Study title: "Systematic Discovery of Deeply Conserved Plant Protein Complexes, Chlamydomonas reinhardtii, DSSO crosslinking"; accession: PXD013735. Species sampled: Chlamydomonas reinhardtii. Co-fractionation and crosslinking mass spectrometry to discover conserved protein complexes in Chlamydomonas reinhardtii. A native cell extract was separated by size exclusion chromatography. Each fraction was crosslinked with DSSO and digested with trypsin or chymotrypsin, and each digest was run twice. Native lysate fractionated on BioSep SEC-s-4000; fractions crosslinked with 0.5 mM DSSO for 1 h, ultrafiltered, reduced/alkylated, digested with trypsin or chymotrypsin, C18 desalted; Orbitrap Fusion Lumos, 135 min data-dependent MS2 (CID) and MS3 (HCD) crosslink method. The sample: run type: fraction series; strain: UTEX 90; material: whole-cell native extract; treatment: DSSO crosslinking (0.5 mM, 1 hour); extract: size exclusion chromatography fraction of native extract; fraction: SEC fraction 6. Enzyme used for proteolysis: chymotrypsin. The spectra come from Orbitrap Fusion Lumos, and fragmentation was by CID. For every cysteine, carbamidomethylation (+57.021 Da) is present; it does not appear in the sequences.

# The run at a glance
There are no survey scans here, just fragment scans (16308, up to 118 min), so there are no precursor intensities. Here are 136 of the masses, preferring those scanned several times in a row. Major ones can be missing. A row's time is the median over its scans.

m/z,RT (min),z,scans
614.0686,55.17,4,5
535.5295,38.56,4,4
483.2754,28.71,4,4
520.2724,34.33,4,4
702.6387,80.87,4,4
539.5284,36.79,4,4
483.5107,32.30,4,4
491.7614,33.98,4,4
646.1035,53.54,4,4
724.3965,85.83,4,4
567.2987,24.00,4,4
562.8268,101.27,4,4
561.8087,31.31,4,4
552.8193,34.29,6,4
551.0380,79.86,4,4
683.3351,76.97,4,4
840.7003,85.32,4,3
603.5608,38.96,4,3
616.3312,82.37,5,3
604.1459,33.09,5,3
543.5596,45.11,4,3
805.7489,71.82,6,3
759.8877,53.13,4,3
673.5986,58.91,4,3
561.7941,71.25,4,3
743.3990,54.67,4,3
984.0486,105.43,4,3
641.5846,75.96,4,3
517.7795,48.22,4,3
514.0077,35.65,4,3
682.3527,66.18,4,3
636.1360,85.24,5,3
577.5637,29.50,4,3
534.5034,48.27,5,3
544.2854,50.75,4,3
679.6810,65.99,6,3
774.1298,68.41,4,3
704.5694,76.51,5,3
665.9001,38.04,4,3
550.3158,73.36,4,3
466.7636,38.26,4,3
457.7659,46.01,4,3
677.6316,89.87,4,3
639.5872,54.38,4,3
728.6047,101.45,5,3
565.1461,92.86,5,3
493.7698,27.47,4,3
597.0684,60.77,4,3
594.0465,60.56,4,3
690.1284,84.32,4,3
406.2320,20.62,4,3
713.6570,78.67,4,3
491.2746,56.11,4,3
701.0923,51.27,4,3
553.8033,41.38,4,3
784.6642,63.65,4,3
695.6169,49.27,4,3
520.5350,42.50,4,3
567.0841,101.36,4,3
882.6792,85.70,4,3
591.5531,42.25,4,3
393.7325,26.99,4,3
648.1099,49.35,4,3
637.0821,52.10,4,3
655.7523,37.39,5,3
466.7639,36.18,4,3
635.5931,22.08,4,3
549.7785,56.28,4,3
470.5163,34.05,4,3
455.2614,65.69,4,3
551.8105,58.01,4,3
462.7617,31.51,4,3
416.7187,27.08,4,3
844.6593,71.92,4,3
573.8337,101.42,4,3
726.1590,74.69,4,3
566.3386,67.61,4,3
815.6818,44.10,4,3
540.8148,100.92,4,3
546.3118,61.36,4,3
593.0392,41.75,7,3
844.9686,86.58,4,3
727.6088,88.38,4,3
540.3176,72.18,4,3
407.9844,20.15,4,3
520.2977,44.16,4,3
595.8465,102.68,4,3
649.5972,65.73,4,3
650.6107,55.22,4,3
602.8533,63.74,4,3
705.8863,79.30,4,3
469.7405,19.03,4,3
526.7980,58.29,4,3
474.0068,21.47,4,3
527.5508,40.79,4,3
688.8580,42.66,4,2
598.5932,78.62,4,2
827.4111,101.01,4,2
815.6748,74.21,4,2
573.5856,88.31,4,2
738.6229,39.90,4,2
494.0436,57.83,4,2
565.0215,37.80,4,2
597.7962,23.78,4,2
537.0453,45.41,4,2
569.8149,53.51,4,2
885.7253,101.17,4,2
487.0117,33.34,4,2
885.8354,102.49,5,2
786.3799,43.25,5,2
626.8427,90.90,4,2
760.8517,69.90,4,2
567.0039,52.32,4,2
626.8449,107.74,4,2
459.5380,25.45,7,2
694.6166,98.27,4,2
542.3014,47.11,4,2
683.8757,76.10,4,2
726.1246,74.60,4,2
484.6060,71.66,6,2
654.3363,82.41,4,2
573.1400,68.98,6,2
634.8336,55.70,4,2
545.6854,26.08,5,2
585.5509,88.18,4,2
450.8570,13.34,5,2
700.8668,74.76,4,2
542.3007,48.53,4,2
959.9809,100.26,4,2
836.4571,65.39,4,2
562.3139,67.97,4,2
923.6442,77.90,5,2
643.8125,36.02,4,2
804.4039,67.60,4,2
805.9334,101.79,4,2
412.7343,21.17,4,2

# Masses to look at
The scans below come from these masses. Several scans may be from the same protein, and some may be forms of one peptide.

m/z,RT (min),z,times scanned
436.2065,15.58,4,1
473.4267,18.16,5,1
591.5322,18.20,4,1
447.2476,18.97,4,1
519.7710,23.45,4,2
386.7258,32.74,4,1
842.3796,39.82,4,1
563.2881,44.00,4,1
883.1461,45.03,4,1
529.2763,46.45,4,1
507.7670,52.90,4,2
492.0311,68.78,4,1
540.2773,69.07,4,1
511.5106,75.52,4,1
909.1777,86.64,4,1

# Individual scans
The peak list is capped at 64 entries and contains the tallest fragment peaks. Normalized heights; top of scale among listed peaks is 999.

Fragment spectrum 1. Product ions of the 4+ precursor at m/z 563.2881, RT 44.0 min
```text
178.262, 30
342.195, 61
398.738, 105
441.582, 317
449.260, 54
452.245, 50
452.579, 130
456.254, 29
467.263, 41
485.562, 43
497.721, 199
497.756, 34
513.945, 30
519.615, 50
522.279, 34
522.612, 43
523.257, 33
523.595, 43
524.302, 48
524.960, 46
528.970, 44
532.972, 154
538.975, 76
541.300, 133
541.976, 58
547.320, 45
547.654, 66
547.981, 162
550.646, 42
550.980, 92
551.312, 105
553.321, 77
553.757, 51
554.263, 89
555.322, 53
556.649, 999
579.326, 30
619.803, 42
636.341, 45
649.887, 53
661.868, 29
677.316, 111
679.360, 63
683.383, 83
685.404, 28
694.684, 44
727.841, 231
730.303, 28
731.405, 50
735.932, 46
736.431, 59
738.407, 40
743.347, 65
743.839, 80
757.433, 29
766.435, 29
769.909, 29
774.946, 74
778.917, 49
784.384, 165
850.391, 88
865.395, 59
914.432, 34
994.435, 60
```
Annotated peaks: {"619.803": "y11(2+)", "677.316": "y12(2+) +D", "727.841": "y13(2+) +T", "485.562": "y13(3+)", "784.384": "y14(2+) +I", "523.257": "y14(3+)", "456.254": "b4", "555.322": "b5 +V", "683.383": "b6 +Q", "342.195": "b6(2+)", "398.738": "b7(2+) +I", "449.260": "b8(2+) +T", "523.595": "y14(3+)+i"}
Sequences that fit:
- RALDVQITDAANESKDNVKY (prob. 0.90)
Protein: a variant or close relative of Dynein gamma chain, flagellar outer arm (ODA2, Q39575)

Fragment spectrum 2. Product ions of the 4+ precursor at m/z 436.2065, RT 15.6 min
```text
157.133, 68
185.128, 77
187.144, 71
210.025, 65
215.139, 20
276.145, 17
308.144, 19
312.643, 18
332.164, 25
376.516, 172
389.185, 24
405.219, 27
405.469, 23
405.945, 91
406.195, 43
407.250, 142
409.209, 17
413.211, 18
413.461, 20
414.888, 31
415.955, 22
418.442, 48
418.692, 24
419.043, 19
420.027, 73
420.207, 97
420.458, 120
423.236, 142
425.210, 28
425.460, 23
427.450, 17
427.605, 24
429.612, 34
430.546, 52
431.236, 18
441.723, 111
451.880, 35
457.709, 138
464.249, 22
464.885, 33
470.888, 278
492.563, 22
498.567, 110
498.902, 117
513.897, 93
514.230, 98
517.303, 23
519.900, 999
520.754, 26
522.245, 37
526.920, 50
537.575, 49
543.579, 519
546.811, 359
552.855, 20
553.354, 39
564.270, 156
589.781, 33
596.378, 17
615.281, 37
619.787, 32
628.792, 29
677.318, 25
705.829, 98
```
Annotated peaks: {"464.249": "y4", "312.643": "y5(2+) +C", "520.754": "y8(2+) +CKK", "564.270": "y9(2+) +S", "376.516": "y9(3+)", "628.792": "y10(2+) +E", "677.318": "y11(2+) +P", "451.880": "y11(3+)", "705.829": "y12(2+) +G", "470.888": "y12(3+)", "519.900": "y13(3+) +M(ox)", "543.579": "y14(3+) +A", "185.128": "b2 +LA", "332.164": "b3 +M(ox)", "389.185": "b4 +G", "615.281": "b6 +PE", "619.787": "y10-18(2+)", "157.133": "a2", "420.207": "prec-64(4+)", "420.458": "prec-64(4+)+i"}
Sequences that fit:
- LAM(ox)GPESCKKCPKGY (prob. 0.99)
Protein: Mastigoneme-like protein (Q8LRM7)

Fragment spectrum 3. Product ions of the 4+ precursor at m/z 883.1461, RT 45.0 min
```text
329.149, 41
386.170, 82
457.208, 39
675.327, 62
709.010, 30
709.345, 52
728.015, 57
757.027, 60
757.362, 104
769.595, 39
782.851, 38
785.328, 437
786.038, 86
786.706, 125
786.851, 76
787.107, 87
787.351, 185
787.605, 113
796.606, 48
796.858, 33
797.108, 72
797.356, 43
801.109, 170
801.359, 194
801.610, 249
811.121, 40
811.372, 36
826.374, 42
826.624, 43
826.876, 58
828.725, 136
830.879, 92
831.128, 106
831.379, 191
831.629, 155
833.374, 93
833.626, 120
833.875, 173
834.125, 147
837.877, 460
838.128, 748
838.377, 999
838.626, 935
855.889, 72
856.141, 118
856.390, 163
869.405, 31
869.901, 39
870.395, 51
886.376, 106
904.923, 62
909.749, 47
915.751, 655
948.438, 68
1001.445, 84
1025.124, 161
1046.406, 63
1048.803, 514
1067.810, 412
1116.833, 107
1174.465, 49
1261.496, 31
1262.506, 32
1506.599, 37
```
Annotated peaks: {"329.149": "y2 +FY", "386.170": "y3 +G", "457.208": "y4 +A", "785.328": "y7 +PCA", "886.376": "y8 +T", "1046.406": "y9 +C", "1174.465": "y10 +Q", "1261.496": "y11 +S", "1506.599": "y14 +TGS", "869.405": "b16(2+)", "904.923": "b17(2+) +A", "948.438": "b18(2+) +S", "675.327": "b19(3+) +K", "709.010": "b20(3+) +T", "728.015": "b21(3+) +G", "757.027": "b22(3+) +S", "786.038": "b23(3+) +S", "828.725": "b24(3+) +Q", "915.751": "b26(3+) +CT", "1001.445": "b28(3+) +PC", "1025.124": "b29(3+) +A", "1048.803": "b30(3+) +A", "1067.810": "b31(3+) +G", "1116.833": "b32(3+) +F", "709.345": "b20(3+)+i", "757.362": "b22(3+)+i", "869.901": "b16(2+)+i", "870.395": "b16(2+)+2i", "1262.506": "y11+i"}
Sequences that fit:
- SRYGGELCTKCPAGTVASKTGSSQCTPCAAGFY (prob. 0.99)
Protein: Mastigoneme-like protein (Q8LRM7)

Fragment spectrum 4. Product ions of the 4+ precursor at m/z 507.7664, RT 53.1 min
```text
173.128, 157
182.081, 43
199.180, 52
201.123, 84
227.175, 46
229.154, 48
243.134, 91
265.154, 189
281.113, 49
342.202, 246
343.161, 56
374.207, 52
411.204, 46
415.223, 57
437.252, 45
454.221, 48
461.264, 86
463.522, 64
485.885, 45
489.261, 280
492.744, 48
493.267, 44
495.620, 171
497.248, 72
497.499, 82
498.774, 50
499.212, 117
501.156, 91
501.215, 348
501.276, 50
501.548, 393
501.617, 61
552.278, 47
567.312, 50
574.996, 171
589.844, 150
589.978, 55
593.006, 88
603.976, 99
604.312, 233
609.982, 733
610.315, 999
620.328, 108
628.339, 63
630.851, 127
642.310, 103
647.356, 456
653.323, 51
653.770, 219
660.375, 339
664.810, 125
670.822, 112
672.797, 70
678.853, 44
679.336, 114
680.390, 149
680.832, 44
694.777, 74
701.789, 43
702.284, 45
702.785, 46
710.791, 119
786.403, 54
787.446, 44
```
Annotated peaks: {"182.081": "y1 +Y", "437.252": "y3 +VR", "552.278": "y4 +D", "653.323": "y5 +T", "680.832": "y11(2+)", "454.221": "y11(3+)", "609.982": "y15(3+)", "201.123": "b2 +SL", "173.128": "a2", "610.315": "y15(3+)+i"}
Sequences that fit:
- SLEKPIGDM(ox)KFITDVRY (prob. 0.90)
Protein: Dynein gamma chain, flagellar outer arm (ODA2, Q39575)

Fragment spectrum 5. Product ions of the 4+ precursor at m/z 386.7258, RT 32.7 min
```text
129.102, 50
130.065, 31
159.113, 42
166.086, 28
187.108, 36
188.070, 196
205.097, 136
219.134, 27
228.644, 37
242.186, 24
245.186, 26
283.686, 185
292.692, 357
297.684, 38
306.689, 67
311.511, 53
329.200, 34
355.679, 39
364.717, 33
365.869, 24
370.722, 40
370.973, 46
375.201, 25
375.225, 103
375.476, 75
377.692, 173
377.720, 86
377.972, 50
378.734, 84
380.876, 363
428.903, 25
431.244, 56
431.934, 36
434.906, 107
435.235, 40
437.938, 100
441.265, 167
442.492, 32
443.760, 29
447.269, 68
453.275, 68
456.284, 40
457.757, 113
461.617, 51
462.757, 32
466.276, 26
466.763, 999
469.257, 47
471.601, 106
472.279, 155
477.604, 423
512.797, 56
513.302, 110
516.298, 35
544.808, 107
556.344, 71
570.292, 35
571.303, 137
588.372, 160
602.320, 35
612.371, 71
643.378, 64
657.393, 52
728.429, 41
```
Annotated peaks: {"205.097": "y1 +W", "375.201": "y3 +VA", "431.244": "y7(2+)", "466.763": "y8(2+) +A", "311.511": "y8(3+)", "516.298": "y9(2+) +V", "544.808": "y10(2+) +G", "602.320": "y11(2+) +D", "434.906": "y12(3+) +V", "477.604": "y13(3+) +K", "242.186": "b2 +LK", "456.284": "b4 +VD", "228.644": "b4(2+)", "513.302": "b5 +G", "612.371": "b6 +V", "306.689": "b6(2+)", "447.269": "b13(3+)", "457.757": "y8-18(2+)", "297.684": "b6-18(2+)"}
Sequences that fit:
- LKVDGVATKKEVAW (prob. 0.99)
Protein: Uncharacterized protein (CHLRE_10g459250v5, A8I0Y2)

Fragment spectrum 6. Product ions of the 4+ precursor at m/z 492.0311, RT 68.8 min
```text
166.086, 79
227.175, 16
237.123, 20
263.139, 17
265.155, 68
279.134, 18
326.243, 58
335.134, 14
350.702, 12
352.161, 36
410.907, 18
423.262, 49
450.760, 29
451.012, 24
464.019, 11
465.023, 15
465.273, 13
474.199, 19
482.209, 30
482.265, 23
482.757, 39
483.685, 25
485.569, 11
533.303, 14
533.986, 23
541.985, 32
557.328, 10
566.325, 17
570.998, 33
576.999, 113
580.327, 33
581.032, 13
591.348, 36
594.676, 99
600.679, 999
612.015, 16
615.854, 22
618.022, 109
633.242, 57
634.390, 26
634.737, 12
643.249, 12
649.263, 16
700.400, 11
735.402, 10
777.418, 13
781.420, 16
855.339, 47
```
Annotated peaks: {"166.086": "y1 +F", "237.123": "y2 +A", "735.402": "y7", "541.985": "y14(3+)", "580.327": "y15(3+) +D", "618.022": "y16(3+) +L", "566.325": "b9(2+)", "615.854": "b10(2+) +V", "410.907": "b10(3+)", "533.986": "b14(3+)", "576.999": "b15(3+) +E", "600.679": "b16(3+) +A", "465.273": "y9-18(2+)", "227.175": "int LI", "326.243": "int LIV"}
Sequences that fit:
- (ac)-ALDNRHRLIVGKLAEAF (prob. 0.99)
Protein: Dynein gamma chain, flagellar outer arm (ODA2, Q39575)

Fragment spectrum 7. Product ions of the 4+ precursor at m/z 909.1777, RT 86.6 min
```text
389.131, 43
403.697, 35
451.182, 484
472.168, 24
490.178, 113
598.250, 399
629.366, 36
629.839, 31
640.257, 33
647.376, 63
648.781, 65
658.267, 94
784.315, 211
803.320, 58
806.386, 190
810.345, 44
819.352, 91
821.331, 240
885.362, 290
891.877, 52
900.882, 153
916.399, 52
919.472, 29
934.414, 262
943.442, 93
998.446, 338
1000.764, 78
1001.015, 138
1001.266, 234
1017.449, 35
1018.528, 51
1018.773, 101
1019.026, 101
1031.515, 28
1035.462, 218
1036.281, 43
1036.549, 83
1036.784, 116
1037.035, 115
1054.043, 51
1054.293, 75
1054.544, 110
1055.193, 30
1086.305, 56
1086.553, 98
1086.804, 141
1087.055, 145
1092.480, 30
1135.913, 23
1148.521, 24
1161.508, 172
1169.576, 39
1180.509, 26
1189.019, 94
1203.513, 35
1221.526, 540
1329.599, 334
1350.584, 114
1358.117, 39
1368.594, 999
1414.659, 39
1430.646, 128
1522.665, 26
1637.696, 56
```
Annotated peaks: {"806.386": "y7", "403.697": "y7(2+)", "919.472": "y8 +L", "1169.576": "y21(2+)", "648.781": "b12(2+)", "1189.019": "b22(2+)", "1358.117": "b25(2+) +PIQ", "1414.659": "b26(2+) +L", "1180.509": "b22-17(2+)"}
Sequences that fit:
- M(ox)AGKSETCSTNLPGYYTDVDGLPIQLPCKPGTF (prob. 0.60)
- anything else (prob. 0.40)
Protein: Mastigoneme-like protein (Q8LRM7), if the peptide is right

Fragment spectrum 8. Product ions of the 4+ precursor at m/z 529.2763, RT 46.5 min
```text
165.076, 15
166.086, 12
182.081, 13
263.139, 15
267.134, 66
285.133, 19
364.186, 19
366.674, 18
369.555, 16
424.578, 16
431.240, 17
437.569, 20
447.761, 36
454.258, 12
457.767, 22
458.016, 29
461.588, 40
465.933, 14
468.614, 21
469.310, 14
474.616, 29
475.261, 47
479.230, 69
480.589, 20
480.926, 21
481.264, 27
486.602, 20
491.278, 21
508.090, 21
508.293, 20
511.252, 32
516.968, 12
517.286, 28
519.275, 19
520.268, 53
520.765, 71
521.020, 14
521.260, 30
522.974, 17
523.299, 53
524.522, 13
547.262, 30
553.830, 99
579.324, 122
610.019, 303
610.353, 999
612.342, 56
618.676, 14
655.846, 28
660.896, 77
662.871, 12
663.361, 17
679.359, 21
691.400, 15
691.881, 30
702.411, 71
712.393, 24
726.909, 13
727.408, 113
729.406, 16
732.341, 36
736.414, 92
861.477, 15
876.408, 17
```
Annotated peaks: {"547.262": "y4", "732.341": "y6 +GQ", "366.674": "y6(2+)", "479.230": "y8(2+) +PQ", "579.324": "b10(2+)", "691.881": "b12(2+) +PQ", "461.588": "b12(3+)"}
Sequences that fit:
- RASRYPVLVDPQGQGREW (prob. 0.60)
- anything else (prob. 0.40)
Protein: Dynein gamma chain, flagellar outer arm (ODA2, Q39575), if the peptide is right

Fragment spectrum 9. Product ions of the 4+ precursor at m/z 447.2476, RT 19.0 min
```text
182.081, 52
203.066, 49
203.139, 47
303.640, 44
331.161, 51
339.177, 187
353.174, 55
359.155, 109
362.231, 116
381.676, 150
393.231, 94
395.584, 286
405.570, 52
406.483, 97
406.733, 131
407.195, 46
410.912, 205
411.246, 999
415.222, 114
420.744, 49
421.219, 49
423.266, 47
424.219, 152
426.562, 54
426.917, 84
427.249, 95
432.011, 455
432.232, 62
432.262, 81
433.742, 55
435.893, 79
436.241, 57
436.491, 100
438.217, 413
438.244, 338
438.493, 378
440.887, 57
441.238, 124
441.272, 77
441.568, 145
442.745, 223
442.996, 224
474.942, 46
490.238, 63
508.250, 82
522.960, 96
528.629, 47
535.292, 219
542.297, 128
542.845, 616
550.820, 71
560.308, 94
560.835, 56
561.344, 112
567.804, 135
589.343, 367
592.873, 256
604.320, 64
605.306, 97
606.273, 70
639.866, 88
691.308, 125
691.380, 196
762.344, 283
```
Annotated peaks: {"182.081": "y1 +Y", "560.835": "y9(2+)", "589.343": "y10(2+) +G", "393.231": "y10(3+)", "639.866": "y11(2+) +T", "426.917": "y11(3+)", "421.219": "b3 +RYT", "508.250": "b4 +S", "490.238": "b4-18", "442.745": "prec-18(4+)", "442.996": "prec-17(4+)", "427.249": "y11(3+)+i"}
Sequences that fit:
- RYTSTGSKNARLRLY (prob. 0.90)
Protein: Mastigoneme-like protein (Q8LRM7)

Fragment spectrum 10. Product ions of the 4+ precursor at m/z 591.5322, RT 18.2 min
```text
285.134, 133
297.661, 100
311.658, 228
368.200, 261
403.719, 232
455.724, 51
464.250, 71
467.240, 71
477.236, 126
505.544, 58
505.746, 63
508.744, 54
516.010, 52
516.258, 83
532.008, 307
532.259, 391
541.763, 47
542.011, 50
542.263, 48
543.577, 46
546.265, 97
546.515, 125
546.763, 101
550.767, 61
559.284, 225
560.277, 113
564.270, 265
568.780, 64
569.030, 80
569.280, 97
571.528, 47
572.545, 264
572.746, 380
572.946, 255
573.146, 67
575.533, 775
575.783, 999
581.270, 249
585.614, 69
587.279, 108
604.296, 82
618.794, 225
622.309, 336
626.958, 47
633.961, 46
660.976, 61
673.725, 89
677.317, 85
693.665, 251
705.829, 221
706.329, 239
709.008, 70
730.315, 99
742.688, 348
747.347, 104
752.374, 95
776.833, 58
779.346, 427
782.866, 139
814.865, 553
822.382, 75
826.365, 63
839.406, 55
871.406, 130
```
Against scan 2, the neutral mass is about 621.30 Da heavier. Shared peaks include that scan's y4, y9(2+), y11(2+), y12(2+) and y14(3+).
Annotated peaks: {"464.250": "y4", "752.374": "y6 +KC", "564.270": "y9(2+) +SCK", "677.317": "y11(2+) +PE", "705.829": "y12(2+) +G", "779.346": "y13(2+) +M(ox)", "814.865": "y14(2+) +A", "543.577": "y14(3+)", "871.406": "y15(2+) +L", "581.270": "y15(3+)", "626.958": "y16(3+) +H", "693.665": "y18(3+) +VT", "742.688": "y19(3+) +F", "285.134": "b2 +HF", "622.309": "b5 +VTH", "311.658": "b5(2+)", "368.200": "b6(2+) +L", "403.719": "b7(2+) +A", "477.236": "b8(2+) +M(ox)", "505.746": "b9(2+) +G", "618.794": "b11(2+) +PE", "633.961": "b16(3+)", "709.008": "b18(3+) +PK", "747.347": "y13-64(2+)", "782.866": "y14-64(2+)", "839.406": "y15-64(2+)", "467.240": "b4-18", "604.296": "b5-18", "575.533": "prec-64(4+)", "587.279": "prec-17(4+)", "575.783": "prec-64(4+)+i", "706.329": "y12(2+)+i"}
Sequences that fit:
- HFVTHLAM(ox)GPESCKKCPKGY (prob. 0.99)
Protein: Mastigoneme-like protein (Q8LRM7)

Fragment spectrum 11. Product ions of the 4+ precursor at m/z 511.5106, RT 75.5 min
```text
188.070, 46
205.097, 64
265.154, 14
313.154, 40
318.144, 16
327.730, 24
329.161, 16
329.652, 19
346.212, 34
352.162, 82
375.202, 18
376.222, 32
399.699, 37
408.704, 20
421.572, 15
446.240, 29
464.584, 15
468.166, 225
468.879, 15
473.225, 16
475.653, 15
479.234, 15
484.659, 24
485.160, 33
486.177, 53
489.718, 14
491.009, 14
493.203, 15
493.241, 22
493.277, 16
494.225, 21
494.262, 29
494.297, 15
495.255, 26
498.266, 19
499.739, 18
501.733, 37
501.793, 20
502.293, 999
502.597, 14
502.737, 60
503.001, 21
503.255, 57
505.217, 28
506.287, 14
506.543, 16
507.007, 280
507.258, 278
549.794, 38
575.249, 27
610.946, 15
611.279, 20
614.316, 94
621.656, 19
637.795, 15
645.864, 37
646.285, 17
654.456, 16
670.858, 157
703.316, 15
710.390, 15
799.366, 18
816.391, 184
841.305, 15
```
Annotated peaks: {"376.222": "y6(2+)", "549.794": "y9(2+) +AFE", "614.316": "y10(2+) +E", "670.858": "y11(2+) +L", "505.217": "b4", "703.316": "b6 +PT", "352.162": "b6(2+)", "408.704": "b7(2+) +L", "473.225": "b8(2+) +E", "399.699": "b7-18(2+)", "499.739": "b9-18(2+)", "637.795": "b11-18(2+)", "507.007": "prec-18(4+)", "507.258": "prec-17(4+)"}
Sequences that fit:
- M(ox)RSNPTLEAFEAELKKY (prob. 0.90)
Protein: Dynein gamma chain, flagellar outer arm (ODA2, Q39575)

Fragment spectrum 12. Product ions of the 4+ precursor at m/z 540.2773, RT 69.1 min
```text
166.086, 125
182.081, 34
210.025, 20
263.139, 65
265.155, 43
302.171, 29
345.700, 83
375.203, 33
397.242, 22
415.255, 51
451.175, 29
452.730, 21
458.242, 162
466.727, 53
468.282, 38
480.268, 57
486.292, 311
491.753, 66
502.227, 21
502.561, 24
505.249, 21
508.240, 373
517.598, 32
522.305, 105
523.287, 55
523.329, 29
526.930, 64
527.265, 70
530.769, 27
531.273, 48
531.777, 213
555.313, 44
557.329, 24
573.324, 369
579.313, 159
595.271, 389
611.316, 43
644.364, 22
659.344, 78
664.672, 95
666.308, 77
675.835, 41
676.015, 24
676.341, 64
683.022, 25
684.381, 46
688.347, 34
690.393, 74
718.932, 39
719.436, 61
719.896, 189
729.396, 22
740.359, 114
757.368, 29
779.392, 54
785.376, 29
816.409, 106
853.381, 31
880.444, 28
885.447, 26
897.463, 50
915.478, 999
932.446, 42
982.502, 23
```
Annotated peaks: {"166.086": "y1 +F", "265.155": "y2 +V", "579.313": "y5 +DKA", "611.316": "y10(2+)", "675.835": "y11(2+) +E", "757.368": "y12(2+) +Y", "505.249": "y12(3+)", "557.329": "b5", "644.364": "b6 +S", "740.359": "b12(2+)", "526.930": "b13(3+) +V", "664.672": "b17(3+)", "527.265": "b13(3+)+i", "676.341": "y11(2+)+i"}
Sequences that fit:
- SDKLISYEDKNWVDKAVF at M+1 (prob. 0.90)
Protein: Dynein gamma chain, flagellar outer arm (ODA2, Q39575)

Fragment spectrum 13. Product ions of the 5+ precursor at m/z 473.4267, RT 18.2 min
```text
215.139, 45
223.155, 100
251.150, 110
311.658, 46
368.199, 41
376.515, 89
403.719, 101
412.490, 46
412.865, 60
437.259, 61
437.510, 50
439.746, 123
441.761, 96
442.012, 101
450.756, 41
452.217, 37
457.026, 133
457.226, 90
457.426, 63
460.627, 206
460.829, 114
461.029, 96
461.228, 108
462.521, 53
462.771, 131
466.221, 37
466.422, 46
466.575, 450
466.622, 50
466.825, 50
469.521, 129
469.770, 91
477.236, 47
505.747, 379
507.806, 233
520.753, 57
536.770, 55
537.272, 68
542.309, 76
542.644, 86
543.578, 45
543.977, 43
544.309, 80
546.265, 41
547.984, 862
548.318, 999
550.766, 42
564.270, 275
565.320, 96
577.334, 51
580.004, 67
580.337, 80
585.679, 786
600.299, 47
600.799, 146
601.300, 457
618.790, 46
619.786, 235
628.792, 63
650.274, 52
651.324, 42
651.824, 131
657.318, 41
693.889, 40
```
The same neutral mass as scan 10, in a different charge state and at about the same time. The peaks in common include scan 10's b5(2+), b6(2+), b7(2+), b8(2+), b9(2+), b11(2+), y9(2+) and y14(3+).
Annotated peaks: {"520.753": "y8(2+)", "564.270": "y9(2+) +S", "376.515": "y9(3+)", "628.792": "y10(2+) +E", "543.578": "y14(3+)", "311.658": "b5(2+)", "368.199": "b6(2+) +L", "403.719": "b7(2+) +A", "477.236": "b8(2+) +M(ox)", "505.747": "b9(2+) +G", "618.790": "b11(2+) +PE", "412.865": "b11(3+)", "619.786": "y10-18(2+)", "460.627": "prec-64(5+)", "460.829": "prec-64(5+)+i", "461.029": "prec-64(5+)+2i", "461.228": "prec-64(5+)+3i"}
Sequences that fit:
- HFVTHLAM(ox)GPESCKKCPKGY (prob. 0.90)
Protein: Mastigoneme-like protein (Q8LRM7)

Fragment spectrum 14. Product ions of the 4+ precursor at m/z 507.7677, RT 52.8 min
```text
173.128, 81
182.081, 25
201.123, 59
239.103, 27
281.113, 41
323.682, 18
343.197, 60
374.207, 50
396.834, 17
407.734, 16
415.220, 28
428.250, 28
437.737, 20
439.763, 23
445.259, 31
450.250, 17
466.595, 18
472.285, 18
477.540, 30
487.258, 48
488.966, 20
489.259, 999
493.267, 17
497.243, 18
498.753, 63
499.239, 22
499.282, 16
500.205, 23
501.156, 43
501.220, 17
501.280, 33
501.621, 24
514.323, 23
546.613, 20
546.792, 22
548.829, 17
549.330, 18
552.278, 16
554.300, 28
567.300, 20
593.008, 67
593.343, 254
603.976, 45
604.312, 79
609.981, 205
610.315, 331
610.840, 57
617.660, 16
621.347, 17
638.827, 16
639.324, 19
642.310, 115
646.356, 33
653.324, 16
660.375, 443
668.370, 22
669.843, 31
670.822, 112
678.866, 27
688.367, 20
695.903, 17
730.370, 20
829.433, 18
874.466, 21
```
Same precursor as scan 4 and at about the same time. The peaks in common include scan 4's b2, y1, y4, y5 and y15(3+).
Annotated peaks: {"182.081": "y1 +Y", "552.278": "y4 +DVR", "653.324": "y5 +T", "609.981": "y15(3+)", "201.123": "b2 +SL", "688.367": "b12(2+)", "173.128": "a2", "610.315": "y15(3+)+i"}
Sequences that fit:
- SLEKPIGDM(ox)KFITDVRY (prob. 0.90)
Protein: Dynein gamma chain, flagellar outer arm (ODA2, Q39575)

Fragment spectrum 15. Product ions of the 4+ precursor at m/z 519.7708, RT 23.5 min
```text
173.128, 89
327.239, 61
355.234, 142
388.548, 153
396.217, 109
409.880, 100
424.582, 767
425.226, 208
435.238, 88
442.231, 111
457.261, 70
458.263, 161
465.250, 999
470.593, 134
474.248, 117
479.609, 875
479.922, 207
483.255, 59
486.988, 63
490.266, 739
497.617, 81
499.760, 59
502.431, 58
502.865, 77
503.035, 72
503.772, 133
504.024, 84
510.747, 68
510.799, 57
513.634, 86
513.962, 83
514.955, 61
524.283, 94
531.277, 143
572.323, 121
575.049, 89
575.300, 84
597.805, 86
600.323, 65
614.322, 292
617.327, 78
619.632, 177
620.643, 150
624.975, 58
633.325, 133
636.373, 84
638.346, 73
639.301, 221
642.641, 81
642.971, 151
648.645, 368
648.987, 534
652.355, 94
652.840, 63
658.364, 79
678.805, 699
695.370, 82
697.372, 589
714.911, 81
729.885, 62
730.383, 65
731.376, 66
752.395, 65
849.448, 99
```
Annotated peaks: {"524.283": "y4", "752.395": "y6 +LD", "849.448": "y7 +P", "425.226": "y7(2+)", "614.322": "b10(2+)", "409.880": "b10(3+)", "442.231": "b11(3+) +P", "479.922": "b12(3+) +L", "503.772": "prec-64(4+)", "504.024": "prec-64(4+)+i"}
Sequences that fit:
- ERVRNKEPM(ox)APLDSVRY (prob. 0.90)
Protein: Pre-mRNA-splicing factor SPF27 (CHLRE_17g697350v5, A0A2K3CNP4)

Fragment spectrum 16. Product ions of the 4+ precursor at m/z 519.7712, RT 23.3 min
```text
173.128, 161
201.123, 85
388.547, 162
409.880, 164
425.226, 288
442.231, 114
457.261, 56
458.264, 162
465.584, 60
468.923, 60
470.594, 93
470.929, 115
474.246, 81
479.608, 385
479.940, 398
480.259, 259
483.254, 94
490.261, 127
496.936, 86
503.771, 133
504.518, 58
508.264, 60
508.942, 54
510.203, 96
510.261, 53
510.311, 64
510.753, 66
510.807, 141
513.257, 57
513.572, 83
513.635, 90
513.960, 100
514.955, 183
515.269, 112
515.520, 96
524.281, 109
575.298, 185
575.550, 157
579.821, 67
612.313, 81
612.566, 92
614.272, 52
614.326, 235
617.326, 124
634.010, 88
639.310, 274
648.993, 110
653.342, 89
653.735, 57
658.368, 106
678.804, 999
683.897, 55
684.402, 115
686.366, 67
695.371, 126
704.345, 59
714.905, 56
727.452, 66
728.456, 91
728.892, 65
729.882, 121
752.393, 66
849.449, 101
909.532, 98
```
The same precursor as scan 15 and at about the same time. The peaks in common include that scan's b10(3+), b11(3+), y4, y6, y7 and y7(2+).
Annotated peaks: {"524.281": "y4", "639.310": "y5 +D", "752.393": "y6 +L", "849.449": "y7 +P", "425.226": "y7(2+)", "409.880": "b10(3+)", "442.231": "b11(3+) +P", "503.771": "prec-64(4+)", "515.269": "prec-18(4+)", "515.520": "prec-17(4+)"}
Sequences that fit:
- ERVRNKEPM(ox)APLDSVRY (prob. 0.90)
Protein: Pre-mRNA-splicing factor SPF27 (CHLRE_17g697350v5, A0A2K3CNP4)

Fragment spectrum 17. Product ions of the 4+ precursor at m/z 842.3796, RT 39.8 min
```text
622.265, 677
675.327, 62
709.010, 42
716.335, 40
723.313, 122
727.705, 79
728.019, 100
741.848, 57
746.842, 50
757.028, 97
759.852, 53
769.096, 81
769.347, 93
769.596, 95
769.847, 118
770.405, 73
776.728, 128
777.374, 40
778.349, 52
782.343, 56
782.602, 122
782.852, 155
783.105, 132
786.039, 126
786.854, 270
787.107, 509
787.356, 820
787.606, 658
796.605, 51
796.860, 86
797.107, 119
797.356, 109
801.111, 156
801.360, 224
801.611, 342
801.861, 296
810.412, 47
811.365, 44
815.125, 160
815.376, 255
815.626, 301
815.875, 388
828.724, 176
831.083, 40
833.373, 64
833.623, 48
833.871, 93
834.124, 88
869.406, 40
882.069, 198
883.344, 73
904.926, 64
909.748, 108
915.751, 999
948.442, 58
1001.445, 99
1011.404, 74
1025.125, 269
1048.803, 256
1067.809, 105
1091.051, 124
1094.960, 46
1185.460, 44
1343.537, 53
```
Against scan 3, this peptide measures about 163.07 Da lighter. Recurring here: that scan's b22(3+), b23(3+), b24(3+), b26(3+), b28(3+), b29(3+), b30(3+) and b31(3+). Shifted by that mass: that scan's y7 to 622.265 (y6 here), y8 to 723.313 (y7 here), y9 to 883.344 (y8 here), y10 to 1011.404 (y9 here), y14 to 1343.537 (y13 here).
Annotated peaks: {"622.265": "y6", "723.313": "y7 +T", "883.344": "y8 +C", "1011.404": "y9 +Q", "1185.460": "y11 +SS", "1343.537": "y13 +TG", "815.376": "y24(3+)", "769.347": "b14(2+)", "869.406": "b16(2+) +TV", "904.926": "b17(2+) +A", "948.442": "b18(2+) +S", "675.327": "b19(3+) +K", "709.010": "b20(3+) +T", "728.019": "b21(3+) +G", "757.028": "b22(3+) +S", "786.039": "b23(3+) +S", "828.724": "b24(3+) +Q", "882.069": "b25(3+) +C", "915.751": "b26(3+) +T", "1001.445": "b28(3+) +PC", "1025.125": "b29(3+) +A", "1048.803": "b30(3+) +A", "1067.809": "b31(3+) +G", "811.365": "b15-17(2+)", "769.847": "b14(2+)+i"}
Sequences that fit:
- SRYGGELCTKCPAGTVASKTGSSQCTPCAAGF (prob. 0.99)
Protein: Mastigoneme-like protein (Q8LRM7)

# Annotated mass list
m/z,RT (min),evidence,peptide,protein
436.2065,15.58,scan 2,LAM(ox)GPESCKKCPKGY,Mastigoneme-like protein (Q8LRM7)
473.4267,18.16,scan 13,HFVTHLAM(ox)GPESCKKCPKGY,Mastigoneme-like protein (Q8LRM7)
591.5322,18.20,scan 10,HFVTHLAM(ox)GPESCKKCPKGY,Mastigoneme-like protein (Q8LRM7)
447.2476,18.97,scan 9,RYTSTGSKNARLRLY,Mastigoneme-like protein (Q8LRM7)
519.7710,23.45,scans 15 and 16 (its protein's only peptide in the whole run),ERVRNKEPM(ox)APLDSVRY,Pre-mRNA-splicing factor SPF27 (A0A2K3CNP4) (rests on one peptide)
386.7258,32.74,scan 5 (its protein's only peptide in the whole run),LKVDGVATKKEVAW,Uncharacterized protein (A8I0Y2) (rests on one peptide)
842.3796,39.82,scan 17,SRYGGELCTKCPAGTVASKTGSSQCTPCAAGF,Mastigoneme-like protein (Q8LRM7)
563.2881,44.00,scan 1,RALDVQITDAANESKDNVKY,a variant or close relative of ODA2
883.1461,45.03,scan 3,SRYGGELCTKCPAGTVASKTGSSQCTPCAAGFY,Mastigoneme-like protein (Q8LRM7)
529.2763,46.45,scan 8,RASRYPVLVDPQGQGREW (uncertain),"ODA2, if the peptide is right"
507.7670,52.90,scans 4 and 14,SLEKPIGDM(ox)KFITDVRY,ODA2
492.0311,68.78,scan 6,(ac)-ALDNRHRLIVGKLAEAF,ODA2
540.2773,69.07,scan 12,SDKLISYEDKNWVDKAVF at M+1,ODA2
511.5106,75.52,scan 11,M(ox)RSNPTLEAFEAELKKY,ODA2
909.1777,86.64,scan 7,M(ox)AGKSETCSTNLPGYYTDVDGLPIQLPCKPGTF (uncertain),"Mastigoneme-like protein (Q8LRM7), if the peptide is right"

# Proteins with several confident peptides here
- Scans 1, 4, 6, 11, 12 and 14: 5 peptides of Dynein gamma chain, flagellar outer arm (ODA2, Q39575) or of its close relatives. Scan 8 may belong here too.
- Scans 2, 3, 9, 10, 13 and 17: 5 peptides of Mastigoneme-like protein (Q8LRM7). These scans cover residues 350-364, 1279-1298 and 1733-1765 of its 1997 residues. Scan 7 may belong here too.